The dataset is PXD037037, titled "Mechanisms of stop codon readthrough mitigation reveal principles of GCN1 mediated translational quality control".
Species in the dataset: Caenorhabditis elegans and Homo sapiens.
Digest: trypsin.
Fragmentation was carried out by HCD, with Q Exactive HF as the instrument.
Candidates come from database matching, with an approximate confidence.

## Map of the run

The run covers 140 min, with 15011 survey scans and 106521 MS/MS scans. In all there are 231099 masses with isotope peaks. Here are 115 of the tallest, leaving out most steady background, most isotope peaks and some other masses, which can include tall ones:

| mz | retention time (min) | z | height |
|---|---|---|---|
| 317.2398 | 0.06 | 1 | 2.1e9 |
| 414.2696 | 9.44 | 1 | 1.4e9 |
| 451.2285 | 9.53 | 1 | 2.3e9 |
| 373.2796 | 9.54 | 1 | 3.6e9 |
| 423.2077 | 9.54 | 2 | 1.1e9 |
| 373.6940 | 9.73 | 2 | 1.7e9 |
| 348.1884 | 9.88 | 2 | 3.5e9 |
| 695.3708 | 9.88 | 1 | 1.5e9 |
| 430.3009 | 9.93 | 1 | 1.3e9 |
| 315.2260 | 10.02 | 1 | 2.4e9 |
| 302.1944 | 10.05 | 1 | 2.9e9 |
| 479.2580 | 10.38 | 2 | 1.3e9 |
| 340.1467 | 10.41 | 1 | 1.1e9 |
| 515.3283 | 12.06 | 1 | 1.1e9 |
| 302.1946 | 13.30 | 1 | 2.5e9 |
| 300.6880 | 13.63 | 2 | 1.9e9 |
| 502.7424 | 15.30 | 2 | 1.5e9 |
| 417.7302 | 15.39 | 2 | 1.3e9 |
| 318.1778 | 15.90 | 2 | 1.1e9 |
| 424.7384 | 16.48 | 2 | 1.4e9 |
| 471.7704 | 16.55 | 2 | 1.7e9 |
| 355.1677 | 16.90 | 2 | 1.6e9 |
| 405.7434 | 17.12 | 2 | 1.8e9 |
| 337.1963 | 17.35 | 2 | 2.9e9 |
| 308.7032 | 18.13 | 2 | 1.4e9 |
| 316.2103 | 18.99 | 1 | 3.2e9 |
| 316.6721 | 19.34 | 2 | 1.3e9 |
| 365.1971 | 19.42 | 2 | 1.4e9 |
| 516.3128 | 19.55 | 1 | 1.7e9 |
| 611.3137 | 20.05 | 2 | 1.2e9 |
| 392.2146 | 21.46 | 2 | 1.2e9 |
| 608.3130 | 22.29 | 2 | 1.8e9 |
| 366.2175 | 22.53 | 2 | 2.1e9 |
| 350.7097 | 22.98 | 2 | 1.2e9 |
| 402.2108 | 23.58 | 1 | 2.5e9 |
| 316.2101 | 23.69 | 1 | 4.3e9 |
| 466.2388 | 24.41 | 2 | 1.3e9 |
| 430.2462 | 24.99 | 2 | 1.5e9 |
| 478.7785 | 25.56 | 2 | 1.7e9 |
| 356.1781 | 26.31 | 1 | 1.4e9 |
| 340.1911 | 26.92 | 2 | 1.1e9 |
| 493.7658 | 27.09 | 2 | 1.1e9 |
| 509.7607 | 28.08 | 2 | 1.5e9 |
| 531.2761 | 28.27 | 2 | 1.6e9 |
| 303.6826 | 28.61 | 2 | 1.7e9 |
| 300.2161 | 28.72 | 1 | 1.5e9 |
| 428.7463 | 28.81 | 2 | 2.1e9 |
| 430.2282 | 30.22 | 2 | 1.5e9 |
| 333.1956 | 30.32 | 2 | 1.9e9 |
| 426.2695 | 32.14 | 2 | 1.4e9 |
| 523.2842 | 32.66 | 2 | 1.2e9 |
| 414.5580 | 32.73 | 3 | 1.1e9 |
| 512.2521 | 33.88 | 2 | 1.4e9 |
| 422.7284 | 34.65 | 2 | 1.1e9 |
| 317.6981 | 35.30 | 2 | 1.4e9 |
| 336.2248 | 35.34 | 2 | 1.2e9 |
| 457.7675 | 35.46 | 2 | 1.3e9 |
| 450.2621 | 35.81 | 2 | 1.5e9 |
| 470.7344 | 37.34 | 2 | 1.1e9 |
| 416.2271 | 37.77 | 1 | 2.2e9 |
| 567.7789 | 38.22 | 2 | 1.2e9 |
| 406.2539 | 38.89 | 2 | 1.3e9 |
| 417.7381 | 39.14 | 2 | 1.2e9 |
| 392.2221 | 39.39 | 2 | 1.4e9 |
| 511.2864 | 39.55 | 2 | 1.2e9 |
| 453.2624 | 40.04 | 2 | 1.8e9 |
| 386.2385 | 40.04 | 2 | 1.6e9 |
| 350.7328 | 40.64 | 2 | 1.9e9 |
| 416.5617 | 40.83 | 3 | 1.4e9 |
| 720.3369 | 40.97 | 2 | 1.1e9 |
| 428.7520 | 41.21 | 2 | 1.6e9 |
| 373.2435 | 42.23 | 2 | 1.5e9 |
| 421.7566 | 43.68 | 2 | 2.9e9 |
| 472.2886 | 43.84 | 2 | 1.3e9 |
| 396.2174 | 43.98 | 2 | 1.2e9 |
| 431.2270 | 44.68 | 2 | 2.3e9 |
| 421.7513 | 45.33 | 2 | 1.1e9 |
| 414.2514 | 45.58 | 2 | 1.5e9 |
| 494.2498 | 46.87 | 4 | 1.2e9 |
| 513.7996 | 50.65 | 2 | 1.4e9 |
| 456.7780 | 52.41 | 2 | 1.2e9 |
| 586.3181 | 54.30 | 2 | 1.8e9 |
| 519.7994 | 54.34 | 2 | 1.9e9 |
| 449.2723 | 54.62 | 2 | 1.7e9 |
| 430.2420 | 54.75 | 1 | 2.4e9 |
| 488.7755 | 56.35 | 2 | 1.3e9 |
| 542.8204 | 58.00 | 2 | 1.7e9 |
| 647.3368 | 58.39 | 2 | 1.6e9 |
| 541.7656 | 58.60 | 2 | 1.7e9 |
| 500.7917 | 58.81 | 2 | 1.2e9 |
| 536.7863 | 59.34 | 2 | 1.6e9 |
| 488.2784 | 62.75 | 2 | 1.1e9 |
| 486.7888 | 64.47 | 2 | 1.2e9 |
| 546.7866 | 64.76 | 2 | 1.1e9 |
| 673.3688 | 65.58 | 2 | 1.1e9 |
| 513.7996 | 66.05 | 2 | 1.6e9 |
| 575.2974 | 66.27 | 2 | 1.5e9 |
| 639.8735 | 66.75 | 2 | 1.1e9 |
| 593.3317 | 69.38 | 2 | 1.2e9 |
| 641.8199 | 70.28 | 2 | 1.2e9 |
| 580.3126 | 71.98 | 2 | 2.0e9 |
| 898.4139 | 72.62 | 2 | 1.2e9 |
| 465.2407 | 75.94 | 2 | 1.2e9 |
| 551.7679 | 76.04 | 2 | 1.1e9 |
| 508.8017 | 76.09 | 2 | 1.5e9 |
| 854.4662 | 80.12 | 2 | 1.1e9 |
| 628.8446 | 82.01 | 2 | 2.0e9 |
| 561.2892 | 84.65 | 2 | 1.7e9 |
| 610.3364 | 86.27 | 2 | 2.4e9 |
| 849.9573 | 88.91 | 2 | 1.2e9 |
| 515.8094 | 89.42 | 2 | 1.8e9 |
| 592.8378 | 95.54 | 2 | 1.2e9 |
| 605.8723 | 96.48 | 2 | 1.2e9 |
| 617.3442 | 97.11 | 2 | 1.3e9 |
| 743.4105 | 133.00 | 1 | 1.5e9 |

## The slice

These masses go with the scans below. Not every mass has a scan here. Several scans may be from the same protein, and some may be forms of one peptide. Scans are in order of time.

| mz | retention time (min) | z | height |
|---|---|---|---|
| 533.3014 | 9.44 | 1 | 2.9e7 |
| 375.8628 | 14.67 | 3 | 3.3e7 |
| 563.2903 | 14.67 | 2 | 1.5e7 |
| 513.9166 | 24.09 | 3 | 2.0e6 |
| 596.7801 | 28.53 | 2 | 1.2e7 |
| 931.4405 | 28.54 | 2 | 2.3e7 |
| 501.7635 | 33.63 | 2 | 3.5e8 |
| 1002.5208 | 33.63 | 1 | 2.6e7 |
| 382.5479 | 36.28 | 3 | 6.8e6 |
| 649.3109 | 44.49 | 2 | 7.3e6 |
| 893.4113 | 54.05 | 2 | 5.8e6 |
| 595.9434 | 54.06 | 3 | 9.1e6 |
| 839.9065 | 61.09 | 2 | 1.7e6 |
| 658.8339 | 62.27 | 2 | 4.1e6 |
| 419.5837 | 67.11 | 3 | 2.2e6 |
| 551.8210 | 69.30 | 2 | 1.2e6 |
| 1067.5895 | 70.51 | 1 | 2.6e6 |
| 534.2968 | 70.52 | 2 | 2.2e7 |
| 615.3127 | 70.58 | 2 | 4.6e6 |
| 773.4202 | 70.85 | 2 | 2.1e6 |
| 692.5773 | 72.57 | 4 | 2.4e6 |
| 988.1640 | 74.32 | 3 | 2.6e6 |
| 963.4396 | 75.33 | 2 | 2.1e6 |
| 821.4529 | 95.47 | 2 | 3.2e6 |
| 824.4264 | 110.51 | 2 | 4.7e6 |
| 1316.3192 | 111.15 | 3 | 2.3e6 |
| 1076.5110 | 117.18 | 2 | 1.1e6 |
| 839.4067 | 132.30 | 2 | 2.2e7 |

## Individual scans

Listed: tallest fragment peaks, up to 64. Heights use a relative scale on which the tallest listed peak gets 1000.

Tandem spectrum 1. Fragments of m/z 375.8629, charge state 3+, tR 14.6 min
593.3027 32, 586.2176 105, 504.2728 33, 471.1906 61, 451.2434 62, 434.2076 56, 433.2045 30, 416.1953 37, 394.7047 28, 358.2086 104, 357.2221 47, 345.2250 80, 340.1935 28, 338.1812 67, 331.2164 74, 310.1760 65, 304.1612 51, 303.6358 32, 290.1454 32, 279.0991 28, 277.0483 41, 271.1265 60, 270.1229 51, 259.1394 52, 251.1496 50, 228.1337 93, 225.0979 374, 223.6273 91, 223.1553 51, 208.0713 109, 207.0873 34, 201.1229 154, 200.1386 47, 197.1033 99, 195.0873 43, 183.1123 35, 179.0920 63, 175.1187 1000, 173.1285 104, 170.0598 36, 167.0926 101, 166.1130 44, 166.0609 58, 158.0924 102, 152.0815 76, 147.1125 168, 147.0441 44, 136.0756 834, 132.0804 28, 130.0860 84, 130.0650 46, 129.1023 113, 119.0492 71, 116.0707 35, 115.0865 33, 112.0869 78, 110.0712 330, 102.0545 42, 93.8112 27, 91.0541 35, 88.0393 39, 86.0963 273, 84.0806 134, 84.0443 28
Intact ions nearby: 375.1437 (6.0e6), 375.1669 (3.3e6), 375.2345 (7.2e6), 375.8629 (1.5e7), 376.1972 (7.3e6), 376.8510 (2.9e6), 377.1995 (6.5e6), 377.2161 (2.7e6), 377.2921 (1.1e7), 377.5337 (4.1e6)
Ranked matches:
1) SHLNLDDRR | 99%
Peak identities: y1 at 175.1187; b2 at 225.0979; imm(H) at 110.0712; imm(L/I) at 86.0963; y1-NH3 at 158.0924; a2 at 197.1033; int LN at 228.1337; y3 2+ at 223.6273; imm(R-NH3) at 112.0869; y2 at 331.2164; b3 at 338.1812; y7 2+ at 451.2434; b4-H2O at 434.2076; int HL-CO at 223.1553; int HL at 251.1496; int LN-CO at 200.1386; y2 2+ at 166.1130; imm(D) at 88.0393; b2-H2O at 207.0873; y6 2+ at 394.7047

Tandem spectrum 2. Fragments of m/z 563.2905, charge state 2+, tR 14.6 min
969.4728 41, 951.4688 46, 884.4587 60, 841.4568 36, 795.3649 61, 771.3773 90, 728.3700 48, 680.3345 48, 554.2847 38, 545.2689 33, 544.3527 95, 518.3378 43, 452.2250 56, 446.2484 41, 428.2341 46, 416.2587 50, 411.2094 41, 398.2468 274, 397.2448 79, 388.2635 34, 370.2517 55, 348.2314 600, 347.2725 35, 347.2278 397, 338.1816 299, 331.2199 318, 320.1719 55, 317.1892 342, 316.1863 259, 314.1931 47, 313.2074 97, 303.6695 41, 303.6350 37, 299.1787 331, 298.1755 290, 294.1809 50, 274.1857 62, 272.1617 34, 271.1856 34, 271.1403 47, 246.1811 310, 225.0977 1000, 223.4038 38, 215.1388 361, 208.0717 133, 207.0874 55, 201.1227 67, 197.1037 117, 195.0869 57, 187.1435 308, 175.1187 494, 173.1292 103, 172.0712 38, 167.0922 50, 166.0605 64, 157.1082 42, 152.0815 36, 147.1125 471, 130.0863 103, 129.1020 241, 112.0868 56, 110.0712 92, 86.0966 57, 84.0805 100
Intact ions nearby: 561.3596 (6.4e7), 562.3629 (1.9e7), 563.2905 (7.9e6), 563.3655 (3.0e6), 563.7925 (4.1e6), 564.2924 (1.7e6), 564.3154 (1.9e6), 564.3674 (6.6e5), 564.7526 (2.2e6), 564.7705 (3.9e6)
Same neutral mass as scan 1, in a different charge state and at about the same time. Shared peaks include scan 1's b2, b3, y1 and y2.
Ranked matches:
1) SHLNLDDRR | 99%
Peak identities: b2 at 225.0977; y1 at 175.1187; y2 at 331.2199; b3 at 338.1816; a2 at 197.1037; y2-H2O at 313.2074; imm(H) at 110.0712; y6-NH3 at 771.3773; b7 at 795.3649; y7-NH3 at 884.4587; imm(L/I) at 86.0966; imm(R-NH3) at 112.0868; b4 at 452.2250; b2-H2O at 207.0874; b3-H2O at 320.1719; b6 at 680.3345; y2-NH3 at 314.1931; b8 at 951.4688; y3-H2O at 428.2341; y1-H2O at 157.1082; y3 at 446.2484; precursor-H2O 2+ at 554.2847

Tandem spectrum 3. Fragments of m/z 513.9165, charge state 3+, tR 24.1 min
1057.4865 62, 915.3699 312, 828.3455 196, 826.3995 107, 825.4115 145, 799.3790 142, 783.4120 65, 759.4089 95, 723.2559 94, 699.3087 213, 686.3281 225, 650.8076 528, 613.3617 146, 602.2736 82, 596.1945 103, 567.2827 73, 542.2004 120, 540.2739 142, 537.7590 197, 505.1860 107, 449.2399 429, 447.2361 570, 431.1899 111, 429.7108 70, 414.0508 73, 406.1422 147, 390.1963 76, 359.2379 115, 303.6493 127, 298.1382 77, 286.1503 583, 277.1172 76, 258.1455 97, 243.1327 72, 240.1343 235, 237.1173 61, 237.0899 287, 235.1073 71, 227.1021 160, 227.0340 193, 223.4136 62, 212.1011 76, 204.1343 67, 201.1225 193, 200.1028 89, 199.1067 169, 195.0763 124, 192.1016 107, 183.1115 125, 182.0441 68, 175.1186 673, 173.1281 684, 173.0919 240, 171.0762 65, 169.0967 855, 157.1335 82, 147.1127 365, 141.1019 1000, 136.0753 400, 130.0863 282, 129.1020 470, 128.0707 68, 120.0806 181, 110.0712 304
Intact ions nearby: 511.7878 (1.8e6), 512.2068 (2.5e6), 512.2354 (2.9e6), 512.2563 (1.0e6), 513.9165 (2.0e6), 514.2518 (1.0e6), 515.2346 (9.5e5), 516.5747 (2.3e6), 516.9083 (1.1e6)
Ranked matches:
1) APAPEAEDEEVARR | 90%
Peak identities: a2 at 141.1019; b2 at 169.0967; y1 at 175.1186; y11 2+ at 650.8076; b3 at 240.1343; y12 2+ at 686.3281; y9 2+ at 537.7590; y6 at 759.4089; int APE at 298.1382; y9-NH3 at 1057.4865

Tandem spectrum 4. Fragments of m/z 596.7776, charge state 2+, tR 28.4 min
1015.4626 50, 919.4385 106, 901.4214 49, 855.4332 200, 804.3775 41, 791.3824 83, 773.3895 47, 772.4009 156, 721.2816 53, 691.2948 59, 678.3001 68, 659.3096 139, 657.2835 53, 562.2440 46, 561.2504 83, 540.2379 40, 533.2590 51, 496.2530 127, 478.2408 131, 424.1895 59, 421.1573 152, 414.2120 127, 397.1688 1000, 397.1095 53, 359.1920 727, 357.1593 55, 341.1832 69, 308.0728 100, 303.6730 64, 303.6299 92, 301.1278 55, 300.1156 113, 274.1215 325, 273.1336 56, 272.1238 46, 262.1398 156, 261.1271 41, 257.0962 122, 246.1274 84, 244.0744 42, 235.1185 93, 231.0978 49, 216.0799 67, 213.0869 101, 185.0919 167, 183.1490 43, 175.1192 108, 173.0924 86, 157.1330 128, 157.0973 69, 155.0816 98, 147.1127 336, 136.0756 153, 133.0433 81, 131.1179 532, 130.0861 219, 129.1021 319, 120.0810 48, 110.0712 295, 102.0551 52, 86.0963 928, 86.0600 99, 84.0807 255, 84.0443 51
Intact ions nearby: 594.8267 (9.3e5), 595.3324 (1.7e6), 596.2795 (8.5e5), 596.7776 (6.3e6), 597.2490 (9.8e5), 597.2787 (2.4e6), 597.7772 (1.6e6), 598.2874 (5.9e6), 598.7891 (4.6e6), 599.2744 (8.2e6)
Ranked matches:
1) LC[Carbamidomethyl]M[Oxidation]LYHPDK | 99%
Peak identities: imm(L/I) at 86.0963; y3 at 359.1920; y1 at 147.1127; b2 at 274.1215; y1-H2O at 129.1021; imm(H) at 110.0712; imm(K-NH3) at 84.0807; y1-NH3 at 130.0861; y7-CH4SO at 855.4332; int PD-CO at 185.0919; y6 at 772.4009; y2 at 262.1398; imm(Y) at 136.0756; b3 at 421.1573; y5 at 659.3096; y4-H2O at 478.2408; int LYH at 414.2120; y4 at 496.2530; y7 at 919.4385; int PD at 213.0869; int C[Carbamidomethyl]M[Oxidation] at 308.0728; int HP at 235.1185; a2 at 246.1274; int M[Oxidation]LYH at 561.2504; imm(C(cam)) at 133.0433; y3-H2O at 341.1832; int M[Oxidation]LY at 424.1895; int YH-CO at 273.1336; int YH at 301.1278; b3-CH4SO at 357.1593; y8-CH4SO at 1015.4626; y7-H2O at 901.4214; int M[Oxidation]L at 261.1271; y8 2+ at 540.2379

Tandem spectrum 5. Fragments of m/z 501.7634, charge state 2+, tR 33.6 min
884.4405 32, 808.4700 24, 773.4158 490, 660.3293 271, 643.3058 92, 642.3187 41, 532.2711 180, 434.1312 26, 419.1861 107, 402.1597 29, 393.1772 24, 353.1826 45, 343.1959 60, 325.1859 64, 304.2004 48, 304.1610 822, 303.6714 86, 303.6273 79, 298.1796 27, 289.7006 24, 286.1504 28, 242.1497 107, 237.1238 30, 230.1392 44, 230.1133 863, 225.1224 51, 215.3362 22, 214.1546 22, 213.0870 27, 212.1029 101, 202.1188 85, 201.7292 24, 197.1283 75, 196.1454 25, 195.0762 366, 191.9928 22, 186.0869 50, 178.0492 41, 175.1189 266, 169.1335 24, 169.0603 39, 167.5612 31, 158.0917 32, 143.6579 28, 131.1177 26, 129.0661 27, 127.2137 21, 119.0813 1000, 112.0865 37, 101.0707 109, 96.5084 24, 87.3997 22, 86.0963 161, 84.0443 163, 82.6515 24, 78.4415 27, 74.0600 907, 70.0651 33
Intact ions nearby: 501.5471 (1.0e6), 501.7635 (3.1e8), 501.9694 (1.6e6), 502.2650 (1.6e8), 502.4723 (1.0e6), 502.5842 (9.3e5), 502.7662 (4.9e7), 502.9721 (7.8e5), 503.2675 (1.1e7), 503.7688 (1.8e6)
Ranked matches:
1) TQLQLDER | 99%
Peak identities: a1 at 74.0600; b2 at 230.1133; y2 at 304.1610; y6 at 773.4158; y5 at 660.3293; y1 at 175.1189; y4 at 532.2711; imm(E-H2O) at 84.0443; imm(L/I) at 86.0963; imm(Q) at 101.0707; y3 at 419.1861; int QL at 242.1497; b2-H2O at 212.1029; y5-NH3 at 643.3058; a2 at 202.1188; b3-H2O at 325.1859; b3 at 343.1959; y5-H2O at 642.3187; imm(R-NH3) at 112.0865; y7-NH3 at 884.4405; y1-NH3 at 158.0917; y3-NH3 at 402.1597; y2-H2O at 286.1504; b2-NH3 at 213.0870; int QL-CO at 214.1546

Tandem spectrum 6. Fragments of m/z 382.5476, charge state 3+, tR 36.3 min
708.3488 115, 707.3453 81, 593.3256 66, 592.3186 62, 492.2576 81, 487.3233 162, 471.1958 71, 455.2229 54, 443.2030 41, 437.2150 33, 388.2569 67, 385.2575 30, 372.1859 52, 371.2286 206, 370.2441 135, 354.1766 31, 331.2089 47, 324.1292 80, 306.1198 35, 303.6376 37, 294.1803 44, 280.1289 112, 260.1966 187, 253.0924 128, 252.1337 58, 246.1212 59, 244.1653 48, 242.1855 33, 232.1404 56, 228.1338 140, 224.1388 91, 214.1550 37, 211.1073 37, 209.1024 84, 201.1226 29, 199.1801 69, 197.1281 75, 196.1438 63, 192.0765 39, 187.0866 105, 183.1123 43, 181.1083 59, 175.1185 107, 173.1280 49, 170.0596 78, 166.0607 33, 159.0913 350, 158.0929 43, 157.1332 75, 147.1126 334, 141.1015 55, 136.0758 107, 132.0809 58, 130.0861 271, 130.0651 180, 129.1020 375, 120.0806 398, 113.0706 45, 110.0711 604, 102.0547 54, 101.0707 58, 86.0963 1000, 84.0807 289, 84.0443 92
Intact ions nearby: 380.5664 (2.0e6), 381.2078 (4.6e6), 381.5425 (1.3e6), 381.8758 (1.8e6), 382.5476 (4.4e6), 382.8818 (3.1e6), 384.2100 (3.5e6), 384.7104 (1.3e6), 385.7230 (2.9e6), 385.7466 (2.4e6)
Ranked matches:
1) EK[Carbamidomethyl]GTWVQLK | 70%
Peak identities: imm(L/I) at 86.0963; y1-H2O at 129.1020; imm(W) at 159.0913; y1 at 147.1126; imm(K-NH3) at 84.0807; y1-NH3 at 130.0861; y3-NH3 at 371.2286; y2 at 260.1966; y4 at 487.3233; y3-H2O at 370.2441; imm(E-H2O) at 84.0443; y3 at 388.2569; imm(Q) at 101.0707; b4-H2O at 455.2229; a1 at 102.0547; b3 at 372.1859; y4 2+ at 244.1653; y2-H2O at 242.1855; b3-H2O at 354.1766

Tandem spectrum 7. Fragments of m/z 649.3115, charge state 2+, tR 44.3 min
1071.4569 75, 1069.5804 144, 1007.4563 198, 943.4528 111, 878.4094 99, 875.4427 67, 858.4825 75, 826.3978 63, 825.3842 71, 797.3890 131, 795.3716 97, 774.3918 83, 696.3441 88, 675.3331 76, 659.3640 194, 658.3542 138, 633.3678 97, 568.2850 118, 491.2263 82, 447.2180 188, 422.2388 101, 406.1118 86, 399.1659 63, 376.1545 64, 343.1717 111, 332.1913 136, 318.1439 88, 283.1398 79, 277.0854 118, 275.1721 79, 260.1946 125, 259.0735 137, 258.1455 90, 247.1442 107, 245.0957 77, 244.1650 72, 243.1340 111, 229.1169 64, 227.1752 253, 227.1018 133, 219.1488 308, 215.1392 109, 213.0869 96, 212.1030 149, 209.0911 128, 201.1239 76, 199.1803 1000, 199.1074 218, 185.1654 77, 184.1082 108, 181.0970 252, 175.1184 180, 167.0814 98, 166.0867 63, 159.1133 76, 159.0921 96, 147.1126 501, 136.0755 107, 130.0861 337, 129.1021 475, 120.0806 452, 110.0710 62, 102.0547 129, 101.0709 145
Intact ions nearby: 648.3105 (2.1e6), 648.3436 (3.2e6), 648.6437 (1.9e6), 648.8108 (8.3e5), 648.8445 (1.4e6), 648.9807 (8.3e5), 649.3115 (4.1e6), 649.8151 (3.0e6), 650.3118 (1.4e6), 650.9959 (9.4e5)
Ranked matches:
1) IIEM[Oxidation]M[Oxidation]PEFQK | 99%
Peak identities: a2 at 199.1803; y1 at 147.1126; y1-H2O at 129.1021; imm(F) at 120.0806; y1-NH3 at 130.0861; b2 at 227.1752; y8-CH4SO at 1007.4563; imm(Q) at 101.0709; imm(E) at 102.0547; y3 at 422.2388; y7-CH4SO at 878.4094; y6 at 795.3716; y2-NH3 at 258.1455; y2 at 275.1721; y8 at 1071.4569

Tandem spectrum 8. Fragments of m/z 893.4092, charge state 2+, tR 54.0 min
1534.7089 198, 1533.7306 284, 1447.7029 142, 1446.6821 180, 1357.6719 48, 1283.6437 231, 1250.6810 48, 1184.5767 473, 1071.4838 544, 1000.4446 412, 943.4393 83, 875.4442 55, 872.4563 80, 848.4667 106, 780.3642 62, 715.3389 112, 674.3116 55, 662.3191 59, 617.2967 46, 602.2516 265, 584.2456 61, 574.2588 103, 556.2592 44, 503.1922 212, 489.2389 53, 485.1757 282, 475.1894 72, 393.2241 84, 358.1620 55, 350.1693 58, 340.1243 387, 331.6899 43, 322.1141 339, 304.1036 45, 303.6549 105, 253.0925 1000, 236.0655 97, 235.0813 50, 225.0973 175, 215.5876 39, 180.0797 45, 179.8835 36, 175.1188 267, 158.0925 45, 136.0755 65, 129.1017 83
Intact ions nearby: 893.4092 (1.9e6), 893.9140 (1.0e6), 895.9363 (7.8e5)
Ranked matches:
1) DHSYVIAGYYQANER | 99%
Peak identities: b2 at 253.0925; y9 at 1071.4838; y10 at 1184.5767; y8 at 1000.4446; b3 at 340.1243; b3-H2O at 322.1141; y13 at 1533.7306; b4-H2O at 485.1757; y1 at 175.1188; b5 at 602.2516; y11 at 1283.6437; b4 at 503.1922; y12 at 1446.6821; a2 at 225.0973; b6 at 715.3389; a5 at 574.2588; y7 at 943.4393; a4 at 475.1894; imm(Y) at 136.0755; y6 at 780.3642; b5-H2O at 584.2456; int SYV at 350.1693; y4 at 489.2389; b2-H2O at 235.0813; y5 at 617.2967; y1-NH3 at 158.0925

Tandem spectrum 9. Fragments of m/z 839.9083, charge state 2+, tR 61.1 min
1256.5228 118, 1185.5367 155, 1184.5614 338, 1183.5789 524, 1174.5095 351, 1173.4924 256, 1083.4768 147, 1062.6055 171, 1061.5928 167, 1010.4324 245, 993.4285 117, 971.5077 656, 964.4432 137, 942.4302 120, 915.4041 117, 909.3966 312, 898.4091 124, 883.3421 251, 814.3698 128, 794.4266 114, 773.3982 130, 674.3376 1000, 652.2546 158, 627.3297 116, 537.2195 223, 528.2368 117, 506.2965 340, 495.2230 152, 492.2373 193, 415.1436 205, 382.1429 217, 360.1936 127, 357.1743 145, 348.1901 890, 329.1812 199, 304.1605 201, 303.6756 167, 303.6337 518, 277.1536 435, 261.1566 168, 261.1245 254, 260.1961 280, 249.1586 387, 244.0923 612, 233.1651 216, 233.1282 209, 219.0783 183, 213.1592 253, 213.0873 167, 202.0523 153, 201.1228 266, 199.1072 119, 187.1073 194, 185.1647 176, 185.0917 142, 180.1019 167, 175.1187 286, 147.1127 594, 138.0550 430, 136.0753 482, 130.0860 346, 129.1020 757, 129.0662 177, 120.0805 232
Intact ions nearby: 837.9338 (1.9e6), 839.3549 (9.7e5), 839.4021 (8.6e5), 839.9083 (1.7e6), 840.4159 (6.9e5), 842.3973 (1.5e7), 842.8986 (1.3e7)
Ranked matches:
1) IYAM[Oxidation]PDPTVPDSDIK picked at isotope +1 | 99%
Peak identities: y6 at 674.3376; b3 at 348.1901; y1-H2O at 129.1020; y9 at 971.5077; y1 at 147.1127; y11 at 1183.5789; imm(Y) at 136.0753; b2 at 277.1536; a2 at 249.1586; y1-NH3 at 130.0860; y2 at 260.1961; int YAM[Oxidation] at 382.1429; int PDSD at 415.1436; b4 at 495.2230; y7 at 773.3982

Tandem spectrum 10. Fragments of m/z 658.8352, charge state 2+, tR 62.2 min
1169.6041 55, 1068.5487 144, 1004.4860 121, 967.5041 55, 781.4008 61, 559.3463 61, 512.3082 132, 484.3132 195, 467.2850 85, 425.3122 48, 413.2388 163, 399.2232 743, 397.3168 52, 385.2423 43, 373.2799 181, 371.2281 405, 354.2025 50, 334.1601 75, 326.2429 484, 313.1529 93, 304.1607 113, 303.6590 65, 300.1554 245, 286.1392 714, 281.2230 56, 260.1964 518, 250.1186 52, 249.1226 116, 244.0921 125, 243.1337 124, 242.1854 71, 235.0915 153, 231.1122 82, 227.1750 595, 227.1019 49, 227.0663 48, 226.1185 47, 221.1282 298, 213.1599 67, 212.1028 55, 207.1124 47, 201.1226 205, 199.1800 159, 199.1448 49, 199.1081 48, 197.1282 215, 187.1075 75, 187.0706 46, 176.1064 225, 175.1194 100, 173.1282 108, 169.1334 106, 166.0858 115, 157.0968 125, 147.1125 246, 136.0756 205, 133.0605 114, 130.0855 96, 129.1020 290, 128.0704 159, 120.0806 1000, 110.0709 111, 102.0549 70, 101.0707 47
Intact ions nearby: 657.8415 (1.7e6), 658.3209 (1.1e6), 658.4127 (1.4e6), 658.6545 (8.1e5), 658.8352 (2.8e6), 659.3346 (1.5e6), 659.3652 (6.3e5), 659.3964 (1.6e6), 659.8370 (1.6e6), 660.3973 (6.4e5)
Ranked matches:
1) FTTK[Carboxymethyl]RPNTFF | 75%
Peak identities: imm(F) at 120.0806; a2 at 221.1282; y8 at 1068.5487; b2 at 249.1226; y1 at 166.0858; y2 at 313.1529; b2-H2O at 231.1122; y6 at 781.4008; y7 at 967.5041; y9 at 1169.6041

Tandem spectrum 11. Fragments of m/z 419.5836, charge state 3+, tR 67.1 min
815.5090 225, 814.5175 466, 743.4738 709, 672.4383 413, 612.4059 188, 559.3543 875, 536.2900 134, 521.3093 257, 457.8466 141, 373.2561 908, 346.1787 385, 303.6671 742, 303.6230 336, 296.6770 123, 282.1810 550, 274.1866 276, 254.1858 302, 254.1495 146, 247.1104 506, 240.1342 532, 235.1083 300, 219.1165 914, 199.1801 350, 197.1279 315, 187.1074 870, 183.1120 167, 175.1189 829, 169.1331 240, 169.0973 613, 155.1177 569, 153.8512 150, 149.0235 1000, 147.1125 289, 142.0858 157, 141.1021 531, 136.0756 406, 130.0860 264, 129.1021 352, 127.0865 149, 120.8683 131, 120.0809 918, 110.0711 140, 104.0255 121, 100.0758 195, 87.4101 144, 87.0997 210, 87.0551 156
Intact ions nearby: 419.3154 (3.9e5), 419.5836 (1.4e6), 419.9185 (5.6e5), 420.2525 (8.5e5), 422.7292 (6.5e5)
Ranked matches:
1) M[Oxidation]VVPAALK[Carboxymethyl]VVR | 75%
Peak identities: a2 at 219.1165; y3 at 373.2561; y4 at 559.3543; y1 at 175.1189; y6 at 743.4738; b3-CH4SO at 282.1810; int PAA at 240.1342; b2 at 247.1104; y7 at 814.5175; y5 at 672.4383; b3 at 346.1787; y2 at 274.1866; b6-CH4SO at 521.3093; b2-CH4SO at 183.1120

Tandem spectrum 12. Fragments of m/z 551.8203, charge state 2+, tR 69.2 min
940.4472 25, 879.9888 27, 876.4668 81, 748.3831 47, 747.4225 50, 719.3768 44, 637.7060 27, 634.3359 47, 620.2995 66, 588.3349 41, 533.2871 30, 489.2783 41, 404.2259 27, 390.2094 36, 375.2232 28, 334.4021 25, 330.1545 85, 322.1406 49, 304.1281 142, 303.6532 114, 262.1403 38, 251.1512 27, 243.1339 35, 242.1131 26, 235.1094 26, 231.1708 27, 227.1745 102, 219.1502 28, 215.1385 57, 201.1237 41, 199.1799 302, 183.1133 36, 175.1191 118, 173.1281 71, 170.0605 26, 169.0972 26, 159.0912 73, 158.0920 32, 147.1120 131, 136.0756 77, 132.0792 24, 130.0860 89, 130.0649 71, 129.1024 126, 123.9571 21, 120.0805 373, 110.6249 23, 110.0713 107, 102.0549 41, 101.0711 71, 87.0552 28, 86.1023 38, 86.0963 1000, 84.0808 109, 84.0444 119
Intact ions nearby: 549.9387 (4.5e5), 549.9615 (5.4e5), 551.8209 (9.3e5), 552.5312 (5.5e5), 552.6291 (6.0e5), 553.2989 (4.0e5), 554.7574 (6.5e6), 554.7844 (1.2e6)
Ranked matches:
1) LLELTGTIDK | 99%
Peak identities: imm(L/I) at 86.0963; a2 at 199.1799; y1 at 147.1120; y1-H2O at 129.1024; imm(E-H2O) at 84.0444; imm(K-NH3) at 84.0808; b2 at 227.1745; y1-NH3 at 130.0860; y8 at 876.4668; int LT at 215.1385; y7 at 747.4225; y6 at 634.3359; imm(E) at 102.0549; y2 at 262.1403; int LE at 243.1339; y5 at 533.2871; y3 at 375.2232

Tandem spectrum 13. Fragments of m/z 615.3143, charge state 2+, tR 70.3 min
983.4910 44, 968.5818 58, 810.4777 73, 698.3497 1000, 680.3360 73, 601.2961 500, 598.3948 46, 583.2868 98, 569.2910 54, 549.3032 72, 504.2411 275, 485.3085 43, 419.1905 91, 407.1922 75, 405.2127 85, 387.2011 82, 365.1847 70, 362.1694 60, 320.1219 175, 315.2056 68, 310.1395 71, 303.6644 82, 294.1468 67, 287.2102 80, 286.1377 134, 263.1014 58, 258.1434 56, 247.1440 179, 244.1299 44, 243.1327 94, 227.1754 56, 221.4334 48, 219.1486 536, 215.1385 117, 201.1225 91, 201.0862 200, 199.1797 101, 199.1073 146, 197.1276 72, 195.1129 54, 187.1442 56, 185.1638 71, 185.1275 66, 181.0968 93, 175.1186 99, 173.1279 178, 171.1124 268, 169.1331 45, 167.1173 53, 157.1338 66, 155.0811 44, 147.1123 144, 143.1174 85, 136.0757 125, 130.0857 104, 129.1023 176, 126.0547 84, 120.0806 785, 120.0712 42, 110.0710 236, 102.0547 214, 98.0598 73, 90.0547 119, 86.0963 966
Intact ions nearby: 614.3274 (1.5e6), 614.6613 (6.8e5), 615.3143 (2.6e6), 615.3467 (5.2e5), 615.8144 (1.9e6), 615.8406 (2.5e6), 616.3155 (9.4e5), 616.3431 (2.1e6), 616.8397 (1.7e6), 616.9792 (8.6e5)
Ranked matches:
1) VFDGIPPPYD[Dehydrated]K | 90%
Peak identities: y6 at 698.3497; imm(L/I) at 86.0963; imm(F) at 120.0806; a2 at 219.1486; y5 at 601.2961; y4 at 504.2411; int GI at 171.1124; b2 at 247.1440; y1-H2O at 129.1023; int FDG at 320.1219; y1 at 147.1123; int DGI at 286.1377; imm(Y) at 136.0757; y1-NH3 at 130.0857; y5-H2O at 583.2868; b4 at 419.1905; int GI-CO at 143.1174; y3 at 407.1922; y6-H2O at 680.3360; b3 at 362.1694; int FD at 263.1014; int PP at 195.1129; int PP-CO at 167.1173; y9 at 983.4910; y2 at 244.1299

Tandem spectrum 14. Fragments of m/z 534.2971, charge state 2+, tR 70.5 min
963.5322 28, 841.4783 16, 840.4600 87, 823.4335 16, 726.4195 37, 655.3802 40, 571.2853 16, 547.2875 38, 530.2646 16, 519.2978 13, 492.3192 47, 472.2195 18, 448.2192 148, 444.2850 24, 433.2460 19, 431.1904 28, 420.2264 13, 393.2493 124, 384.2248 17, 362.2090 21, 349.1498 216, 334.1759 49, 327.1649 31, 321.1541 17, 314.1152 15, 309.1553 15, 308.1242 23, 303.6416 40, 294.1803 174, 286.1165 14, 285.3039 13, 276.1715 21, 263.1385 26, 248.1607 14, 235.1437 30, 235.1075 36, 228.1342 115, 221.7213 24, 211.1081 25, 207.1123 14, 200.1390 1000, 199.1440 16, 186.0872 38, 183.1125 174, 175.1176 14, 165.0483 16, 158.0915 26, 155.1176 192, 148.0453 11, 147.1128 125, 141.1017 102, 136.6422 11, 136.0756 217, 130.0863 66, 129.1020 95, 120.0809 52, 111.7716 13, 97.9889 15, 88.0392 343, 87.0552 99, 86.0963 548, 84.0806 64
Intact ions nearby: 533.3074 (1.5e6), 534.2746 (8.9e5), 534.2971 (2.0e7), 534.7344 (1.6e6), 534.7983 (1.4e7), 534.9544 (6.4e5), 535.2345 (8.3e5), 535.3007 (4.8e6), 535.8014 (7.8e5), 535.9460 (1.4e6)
Ranked matches:
1) NINAYVVFK | 99%
Peak identities: a2 at 200.1390; imm(L/I) at 86.0963; imm(Y) at 136.0756; int NAY at 349.1498; y2 at 294.1803; int NAYV at 448.2192; y1 at 147.1128; y3 at 393.2493; b2 at 228.1342; a1 at 87.0552; y1-H2O at 129.1020; y7 at 840.4600; y1-NH3 at 130.0863; imm(K-NH3) at 84.0806; imm(F) at 120.0809; int AYV at 334.1759; y4 at 492.3192; y5 at 655.3802; int NA at 186.0872; y6 at 726.4195; int AY at 235.1075; int YV-CO at 235.1437; int NA-CO at 158.0915; int YV at 263.1385; b2-NH3 at 211.1081; int YVV at 362.2090; y2-H2O at 276.1715; int AYVV at 433.2460; int VV at 199.1440; y7-NH3 at 823.4335; int AY-CO at 207.1123

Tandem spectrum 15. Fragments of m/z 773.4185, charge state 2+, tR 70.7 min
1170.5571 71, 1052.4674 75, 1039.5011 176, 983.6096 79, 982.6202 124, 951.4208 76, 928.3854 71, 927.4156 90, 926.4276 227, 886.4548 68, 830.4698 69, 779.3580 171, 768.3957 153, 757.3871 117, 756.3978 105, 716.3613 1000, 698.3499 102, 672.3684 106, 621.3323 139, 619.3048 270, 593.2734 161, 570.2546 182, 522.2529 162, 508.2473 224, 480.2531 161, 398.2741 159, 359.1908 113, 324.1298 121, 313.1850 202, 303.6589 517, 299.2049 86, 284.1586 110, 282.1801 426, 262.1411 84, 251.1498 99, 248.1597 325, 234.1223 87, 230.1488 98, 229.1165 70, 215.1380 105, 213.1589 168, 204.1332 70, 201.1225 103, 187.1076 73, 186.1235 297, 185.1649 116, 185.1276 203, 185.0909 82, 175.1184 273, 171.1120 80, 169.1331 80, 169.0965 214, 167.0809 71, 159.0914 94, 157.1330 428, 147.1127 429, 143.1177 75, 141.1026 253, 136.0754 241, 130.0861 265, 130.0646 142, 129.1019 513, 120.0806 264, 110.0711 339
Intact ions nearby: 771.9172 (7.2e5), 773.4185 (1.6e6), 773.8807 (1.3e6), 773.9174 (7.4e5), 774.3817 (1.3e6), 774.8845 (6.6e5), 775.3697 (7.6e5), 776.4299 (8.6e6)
Ranked matches:
1) LK[Carbamidomethyl]VFDGIPPPYDK | 50%
2) [Carbamidomethyl]-LKVFDGIPPPYDK | 40%
Localization is not certain.
Peak identities, taking the likeliest candidate: y6 at 716.3613; y1-H2O at 129.1019; y1 at 147.1127; b2-NH3 at 282.1801; y5 at 619.3048; y1-NH3 at 130.0861; imm(F) at 120.0806; imm(Y) at 136.0754; int PPPYD at 570.2546; y4 at 522.2529; b3 at 398.2741; y6-H2O at 698.3499; b2 at 299.2049; y2 at 262.1411; b7 at 830.4698; y8 at 886.4548

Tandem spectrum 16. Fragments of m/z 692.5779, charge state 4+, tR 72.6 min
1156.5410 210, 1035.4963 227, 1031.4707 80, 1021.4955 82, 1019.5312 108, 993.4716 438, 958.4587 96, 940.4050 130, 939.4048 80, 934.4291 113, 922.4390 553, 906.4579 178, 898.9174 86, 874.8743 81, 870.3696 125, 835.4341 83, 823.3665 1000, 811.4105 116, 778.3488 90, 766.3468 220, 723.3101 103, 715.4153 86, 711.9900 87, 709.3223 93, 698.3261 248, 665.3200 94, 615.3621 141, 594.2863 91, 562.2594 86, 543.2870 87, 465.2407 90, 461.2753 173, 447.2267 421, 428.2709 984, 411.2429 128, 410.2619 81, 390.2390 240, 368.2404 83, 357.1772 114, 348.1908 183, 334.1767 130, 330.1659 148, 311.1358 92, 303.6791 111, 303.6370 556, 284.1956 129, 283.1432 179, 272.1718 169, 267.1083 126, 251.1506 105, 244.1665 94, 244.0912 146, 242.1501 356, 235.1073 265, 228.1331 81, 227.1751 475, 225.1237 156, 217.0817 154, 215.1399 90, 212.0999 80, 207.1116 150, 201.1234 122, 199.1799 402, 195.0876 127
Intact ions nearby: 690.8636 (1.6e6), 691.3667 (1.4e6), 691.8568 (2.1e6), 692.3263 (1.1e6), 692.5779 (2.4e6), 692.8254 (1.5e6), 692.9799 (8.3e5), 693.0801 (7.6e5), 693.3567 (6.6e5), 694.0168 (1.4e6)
Ranked matches:
1) LQDVLHEALQDYEAGQHM[Oxidation]EDPRR picked at isotope +1 | 55%
Peak identities: y3 at 428.2709; b2 at 242.1501; b8 at 906.4579; b2-NH3 at 225.1237; y7-NH3 iso1 at 940.4050; y3-NH3 at 411.2429; b3 at 357.1772; y9-H2O 2+ at 562.2594; b7 at 835.4341; y3-H2O at 410.2619; y7-NH3 at 939.4048

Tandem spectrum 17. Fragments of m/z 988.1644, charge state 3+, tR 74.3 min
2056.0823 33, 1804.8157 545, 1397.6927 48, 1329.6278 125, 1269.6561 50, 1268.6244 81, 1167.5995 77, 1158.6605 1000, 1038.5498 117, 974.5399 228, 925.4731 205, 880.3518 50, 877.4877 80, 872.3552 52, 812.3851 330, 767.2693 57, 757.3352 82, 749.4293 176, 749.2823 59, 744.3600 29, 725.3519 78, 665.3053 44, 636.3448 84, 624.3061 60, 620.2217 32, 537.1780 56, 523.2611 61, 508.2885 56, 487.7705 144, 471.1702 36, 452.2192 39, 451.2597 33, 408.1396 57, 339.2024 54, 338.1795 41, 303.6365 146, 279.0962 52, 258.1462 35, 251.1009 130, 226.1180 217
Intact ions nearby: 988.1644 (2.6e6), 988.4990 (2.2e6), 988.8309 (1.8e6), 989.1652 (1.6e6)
Ranked matches: no peptide assigned

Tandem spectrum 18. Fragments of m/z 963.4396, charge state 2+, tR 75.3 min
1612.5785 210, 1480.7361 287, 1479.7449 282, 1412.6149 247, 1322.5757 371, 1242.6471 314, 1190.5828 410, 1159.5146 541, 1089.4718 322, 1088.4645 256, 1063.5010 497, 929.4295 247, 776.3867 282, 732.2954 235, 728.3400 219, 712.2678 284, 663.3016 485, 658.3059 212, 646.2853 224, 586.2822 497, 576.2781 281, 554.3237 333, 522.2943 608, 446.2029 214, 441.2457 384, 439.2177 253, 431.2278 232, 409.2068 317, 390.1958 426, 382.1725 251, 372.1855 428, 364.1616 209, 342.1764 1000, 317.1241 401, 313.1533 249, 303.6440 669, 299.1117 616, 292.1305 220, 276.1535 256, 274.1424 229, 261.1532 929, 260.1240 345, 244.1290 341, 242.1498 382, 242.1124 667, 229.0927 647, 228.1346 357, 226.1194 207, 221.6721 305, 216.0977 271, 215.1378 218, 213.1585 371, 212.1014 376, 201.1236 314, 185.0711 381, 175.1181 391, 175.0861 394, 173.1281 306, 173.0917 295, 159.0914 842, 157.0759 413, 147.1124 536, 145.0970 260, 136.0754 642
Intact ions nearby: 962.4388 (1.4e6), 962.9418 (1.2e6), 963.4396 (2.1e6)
Ranked matches:
1) TASLSAAYAC[Carbamidomethyl]GGVEFYEK picked at isotope +2 | 99%
Peak identities: b3-H2O at 242.1124; imm(Y) at 136.0754; y10 at 1159.5146; y1 at 147.1124; y4 at 586.2822; y11 at 1322.5757; b3 at 260.1240; y9 iso1 at 1089.4718; b2 at 173.0917; a2 at 145.0970; y9 at 1088.4645; y2 at 276.1535; y3 at 439.2177

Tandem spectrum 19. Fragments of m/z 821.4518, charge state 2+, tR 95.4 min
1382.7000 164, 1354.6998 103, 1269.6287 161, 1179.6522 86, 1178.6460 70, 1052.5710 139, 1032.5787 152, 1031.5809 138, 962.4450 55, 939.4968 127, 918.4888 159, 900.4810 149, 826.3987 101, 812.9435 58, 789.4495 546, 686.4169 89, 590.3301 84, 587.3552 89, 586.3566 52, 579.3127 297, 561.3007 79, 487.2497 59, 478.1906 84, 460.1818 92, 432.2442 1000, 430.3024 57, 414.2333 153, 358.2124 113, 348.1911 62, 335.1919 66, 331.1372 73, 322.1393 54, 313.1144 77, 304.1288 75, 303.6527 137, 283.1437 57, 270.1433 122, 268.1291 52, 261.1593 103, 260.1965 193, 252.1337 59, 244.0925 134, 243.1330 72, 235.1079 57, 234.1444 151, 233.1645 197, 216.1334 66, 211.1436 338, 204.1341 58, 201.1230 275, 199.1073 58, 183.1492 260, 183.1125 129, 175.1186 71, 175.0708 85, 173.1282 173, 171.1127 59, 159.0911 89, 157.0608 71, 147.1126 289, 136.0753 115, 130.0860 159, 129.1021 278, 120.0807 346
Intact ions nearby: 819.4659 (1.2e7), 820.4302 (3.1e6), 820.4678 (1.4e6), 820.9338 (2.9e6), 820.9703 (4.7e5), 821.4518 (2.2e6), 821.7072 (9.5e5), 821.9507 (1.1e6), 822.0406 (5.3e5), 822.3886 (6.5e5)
Ranked matches:
1) NPTRVEEIIC[Carbamidomethyl]GLIK | 99%
Peak identities: y1 at 147.1126; y1-H2O at 129.1021; y2 at 260.1965; b12 at 1382.7000; b11 at 1269.6287; y1-NH3 at 130.0860; b9 at 1052.5710; b8 at 939.4968; b7 at 826.3987; y5 at 590.3301; precursor-NH3 2+ at 812.9435; y4 at 430.3024

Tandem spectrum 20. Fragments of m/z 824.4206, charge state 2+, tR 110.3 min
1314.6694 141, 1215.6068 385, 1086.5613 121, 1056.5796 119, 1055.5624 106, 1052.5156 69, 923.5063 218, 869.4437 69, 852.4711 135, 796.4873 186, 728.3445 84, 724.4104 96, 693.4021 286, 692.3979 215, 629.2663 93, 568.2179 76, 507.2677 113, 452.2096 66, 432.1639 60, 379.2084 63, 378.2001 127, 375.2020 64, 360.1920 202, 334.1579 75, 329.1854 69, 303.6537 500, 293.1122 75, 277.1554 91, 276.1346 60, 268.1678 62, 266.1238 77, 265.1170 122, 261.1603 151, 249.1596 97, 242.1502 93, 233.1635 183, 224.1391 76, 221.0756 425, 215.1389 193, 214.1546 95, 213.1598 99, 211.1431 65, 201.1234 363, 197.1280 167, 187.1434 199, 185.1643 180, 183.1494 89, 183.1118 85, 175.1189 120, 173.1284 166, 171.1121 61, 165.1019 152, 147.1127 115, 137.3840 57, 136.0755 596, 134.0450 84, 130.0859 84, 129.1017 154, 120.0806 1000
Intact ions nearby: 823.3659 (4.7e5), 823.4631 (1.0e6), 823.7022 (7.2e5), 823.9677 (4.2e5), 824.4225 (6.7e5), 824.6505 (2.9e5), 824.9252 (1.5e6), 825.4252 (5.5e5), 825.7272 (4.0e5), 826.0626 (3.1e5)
Ranked matches:
1) LFNLVHQAYEVLSD | 99%
Peak identities: imm(F) at 120.0806; imm(Y) at 136.0755; y2 at 221.0756; b10 at 1215.6068; b8 at 923.5063; a2 at 233.1635; b2 at 261.1603; b11 at 1314.6694; b7 at 852.4711; b9 at 1086.5613; b6 at 724.4104; y1 at 134.0450; y3 at 334.1579; b3 at 375.2020

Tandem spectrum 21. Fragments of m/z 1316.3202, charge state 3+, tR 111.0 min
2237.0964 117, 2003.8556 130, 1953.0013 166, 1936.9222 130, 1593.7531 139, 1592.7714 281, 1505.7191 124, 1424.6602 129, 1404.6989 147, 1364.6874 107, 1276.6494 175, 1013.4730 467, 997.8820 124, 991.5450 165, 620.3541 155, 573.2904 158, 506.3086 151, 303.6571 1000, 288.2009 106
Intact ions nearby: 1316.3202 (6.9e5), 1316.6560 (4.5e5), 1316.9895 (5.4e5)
Ranked matches:
1) M[Oxidation]HISQSIEAPLTATDTAILSGSLSTQNGNGGGSINFALR picked at isotope +1 | 85%
Peak identities: b9 at 1013.4730; y16 at 1592.7714; y13 at 1276.6494; y10 at 991.5450; y12-NH3 2+ at 573.2904; y5 at 620.3541; y4 at 506.3086; y14 at 1404.6989; b15-H2O at 1593.7531; y20 at 1936.9222; y15 at 1505.7191; y2 at 288.2009

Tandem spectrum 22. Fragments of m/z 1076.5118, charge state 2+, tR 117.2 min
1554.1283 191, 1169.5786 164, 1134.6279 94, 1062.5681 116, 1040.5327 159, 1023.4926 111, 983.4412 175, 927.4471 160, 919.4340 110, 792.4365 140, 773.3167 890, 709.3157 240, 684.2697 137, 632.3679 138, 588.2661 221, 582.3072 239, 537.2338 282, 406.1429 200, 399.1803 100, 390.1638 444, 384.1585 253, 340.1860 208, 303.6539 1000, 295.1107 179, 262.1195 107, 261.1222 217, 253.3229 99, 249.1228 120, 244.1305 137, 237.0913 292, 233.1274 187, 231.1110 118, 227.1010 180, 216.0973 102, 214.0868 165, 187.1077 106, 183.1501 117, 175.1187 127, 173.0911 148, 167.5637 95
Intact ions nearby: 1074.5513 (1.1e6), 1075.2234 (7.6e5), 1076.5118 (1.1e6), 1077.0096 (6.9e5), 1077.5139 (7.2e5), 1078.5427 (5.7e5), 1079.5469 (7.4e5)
Ranked matches:
1) TNGK[Carboxymethyl]EPELLEPIPYEFM[Oxidation]A | 40%
Peak identities: y6 at 773.3167; y2 at 237.0913; int PYEF at 537.2338; y3 at 384.1585; b5 at 588.2661; int PEL at 340.1860; y8 at 983.4412; b10 at 1169.5786; b8 at 927.4471; b9 at 1040.5327; y2-CH4SO at 173.0911; int PYEFM[Oxidation] at 684.2697; b9-NH3 at 1023.4926; b2 at 216.0973

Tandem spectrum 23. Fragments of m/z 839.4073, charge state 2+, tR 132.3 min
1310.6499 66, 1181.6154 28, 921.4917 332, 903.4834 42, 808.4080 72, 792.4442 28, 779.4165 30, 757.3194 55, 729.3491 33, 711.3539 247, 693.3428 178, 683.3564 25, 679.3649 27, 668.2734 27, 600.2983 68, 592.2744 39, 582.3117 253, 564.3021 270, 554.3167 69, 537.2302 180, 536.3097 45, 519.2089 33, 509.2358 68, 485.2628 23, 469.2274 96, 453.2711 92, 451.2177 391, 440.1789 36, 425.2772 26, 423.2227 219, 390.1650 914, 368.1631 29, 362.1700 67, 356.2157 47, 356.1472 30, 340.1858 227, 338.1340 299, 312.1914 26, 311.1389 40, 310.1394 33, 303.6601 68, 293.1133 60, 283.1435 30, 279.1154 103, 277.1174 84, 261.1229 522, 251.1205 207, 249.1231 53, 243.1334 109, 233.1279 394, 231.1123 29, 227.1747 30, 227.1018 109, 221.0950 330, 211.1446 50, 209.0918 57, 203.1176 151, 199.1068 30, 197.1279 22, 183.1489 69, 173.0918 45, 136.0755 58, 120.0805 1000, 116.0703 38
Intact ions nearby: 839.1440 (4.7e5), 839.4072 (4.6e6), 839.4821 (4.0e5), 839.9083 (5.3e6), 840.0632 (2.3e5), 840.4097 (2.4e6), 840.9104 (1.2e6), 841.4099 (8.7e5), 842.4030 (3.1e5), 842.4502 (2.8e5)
Ranked matches:
1) EPELLEPIPYEFMA | 99%
Peak identities: imm(F) at 120.0805; int PYE at 390.1650; int PY at 261.1229; int PY-CO at 233.1279; b4-H2O at 451.2177; b8 at 921.4917; y2 at 221.0950; b3-H2O at 338.1340; b5-H2O at 564.3021; b5 at 582.3117; b6 at 711.3539; int PEL at 340.1858; int FM-CO at 251.1205; int PYEF at 537.2302; b6-H2O at 693.3428; b2 at 227.1018; int EL at 243.1334; int FM at 279.1154; b4 at 469.2274; int PELL at 453.2711; int EF at 277.1174; b7 at 808.4080; int PI-CO at 183.1489; a5 at 554.3167; int PIPYE at 600.2983; b11 at 1310.6499; int YE at 293.1133; imm(Y) at 136.0755; b2-H2O at 209.0918; y6 at 757.3194; int EF-CO at 249.1231; int PI at 211.1446; int ELL at 356.2157; b8-H2O at 903.4834; int YEF at 440.1789; a2 at 199.1068; int LL at 227.1747; b3 at 356.1472; y3 at 368.1631; b10 at 1181.6154; int PYEFM at 668.2734; int PELLEP at 679.3649; a6 at 683.3564; int ELLE at 485.2628

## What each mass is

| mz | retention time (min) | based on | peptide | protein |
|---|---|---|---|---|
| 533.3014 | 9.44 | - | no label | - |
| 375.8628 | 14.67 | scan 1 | SHLNLDDRR | NOL9 |
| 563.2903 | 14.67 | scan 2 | SHLNLDDRR | NOL9 |
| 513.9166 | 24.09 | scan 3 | APAPEAEDEEVARR | RDH13 |
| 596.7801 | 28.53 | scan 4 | LC[Carbamidomethyl]M[Oxidation]LYHPDK | DNAJC11 |
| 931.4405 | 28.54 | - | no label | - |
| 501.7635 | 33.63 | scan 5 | TQLQLDER | SLC25A1 (or a close relative) |
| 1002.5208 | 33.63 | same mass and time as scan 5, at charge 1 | TQLQLDER | SLC25A1 (or a close relative) |
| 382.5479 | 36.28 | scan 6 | EK[Carbamidomethyl]GTWVQLK (uncertain) | RPL21, if the peptide is right |
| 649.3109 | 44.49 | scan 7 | IIEM[Oxidation]M[Oxidation]PEFQK | NT5C3A |
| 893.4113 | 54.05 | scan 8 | DHSYVIAGYYQANER | EMC8 |
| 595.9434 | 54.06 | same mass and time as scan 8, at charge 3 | DHSYVIAGYYQANER | EMC8 |
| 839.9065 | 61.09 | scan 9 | IYAM[Oxidation]PDPTVPDSDIK picked at isotope +1 | ESRRG |
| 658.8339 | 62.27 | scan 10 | FTTK[Carboxymethyl]RPNTFF (uncertain) | RPL18A, if the peptide is right |
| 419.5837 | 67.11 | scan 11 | M[Oxidation]VVPAALK[Carboxymethyl]VVR (uncertain) | RPL13A (or a close relative), if the peptide is right |
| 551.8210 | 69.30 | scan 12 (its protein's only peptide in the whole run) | LLELTGTIDK | GUF1 (rests on one peptide) |
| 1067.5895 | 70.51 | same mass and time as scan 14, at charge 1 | NINAYVVFK | RBM34 |
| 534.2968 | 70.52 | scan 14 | NINAYVVFK | RBM34 |
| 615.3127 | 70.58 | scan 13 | VFDGIPPPYD[Dehydrated]K | RPL13A (or a close relative) |
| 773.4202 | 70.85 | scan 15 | LK[Carbamidomethyl]VFDGIPPPYDK (site uncertain) | RPL13A (or a close relative) |
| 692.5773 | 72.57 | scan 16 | LQDVLHEALQDYEAGQHM[Oxidation]EDPRR picked at isotope +1 (uncertain) | ESRRG, if the peptide is right |
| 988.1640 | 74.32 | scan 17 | no label | - |
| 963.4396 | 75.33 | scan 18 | TASLSAAYAC[Carbamidomethyl]GGVEFYEK picked at isotope +2 | TMEM177 |
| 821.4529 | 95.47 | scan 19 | NPTRVEEIIC[Carbamidomethyl]GLIK | NT5C3A |
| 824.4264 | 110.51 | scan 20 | LFNLVHQAYEVLSD | DNAJC11 |
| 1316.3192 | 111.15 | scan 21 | M[Oxidation]HISQSIEAPLTATDTAILSGSLSTQNGNGGGSINFALR picked at isotope +1 | DNAJC11 |
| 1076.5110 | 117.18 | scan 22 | TNGK[Carboxymethyl]EPELLEPIPYEFM[Oxidation]A (only a guess) | RPL21, if the peptide is right |
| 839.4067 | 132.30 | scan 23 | EPELLEPIPYEFMA | RPL21 |

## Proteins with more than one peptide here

- Scans 4, 20 and 21: 3 peptides of DnaJ homolog subfamily C member 11 (DNAJC11, Q9NVH1, Homo sapiens). These scans cover residues 37-45, 58-71 and 162-200 of its 559 residues.
- Scans 7 and 19: 2 peptides of Cytosolic 5'-nucleotidase 3A (NT5C3A, Q9H0P0, Homo sapiens). These scans cover residues 48-57 and 64-77 of its 336 residues.
- Scans 13 and 15: 2 peptides of Large ribosomal subunit protein uL13 (RPL13A, P40429, Homo sapiens). These scans cover residues 102-114 of its 203 residues. Each could also come from a close relative. Scan 11 may belong here too.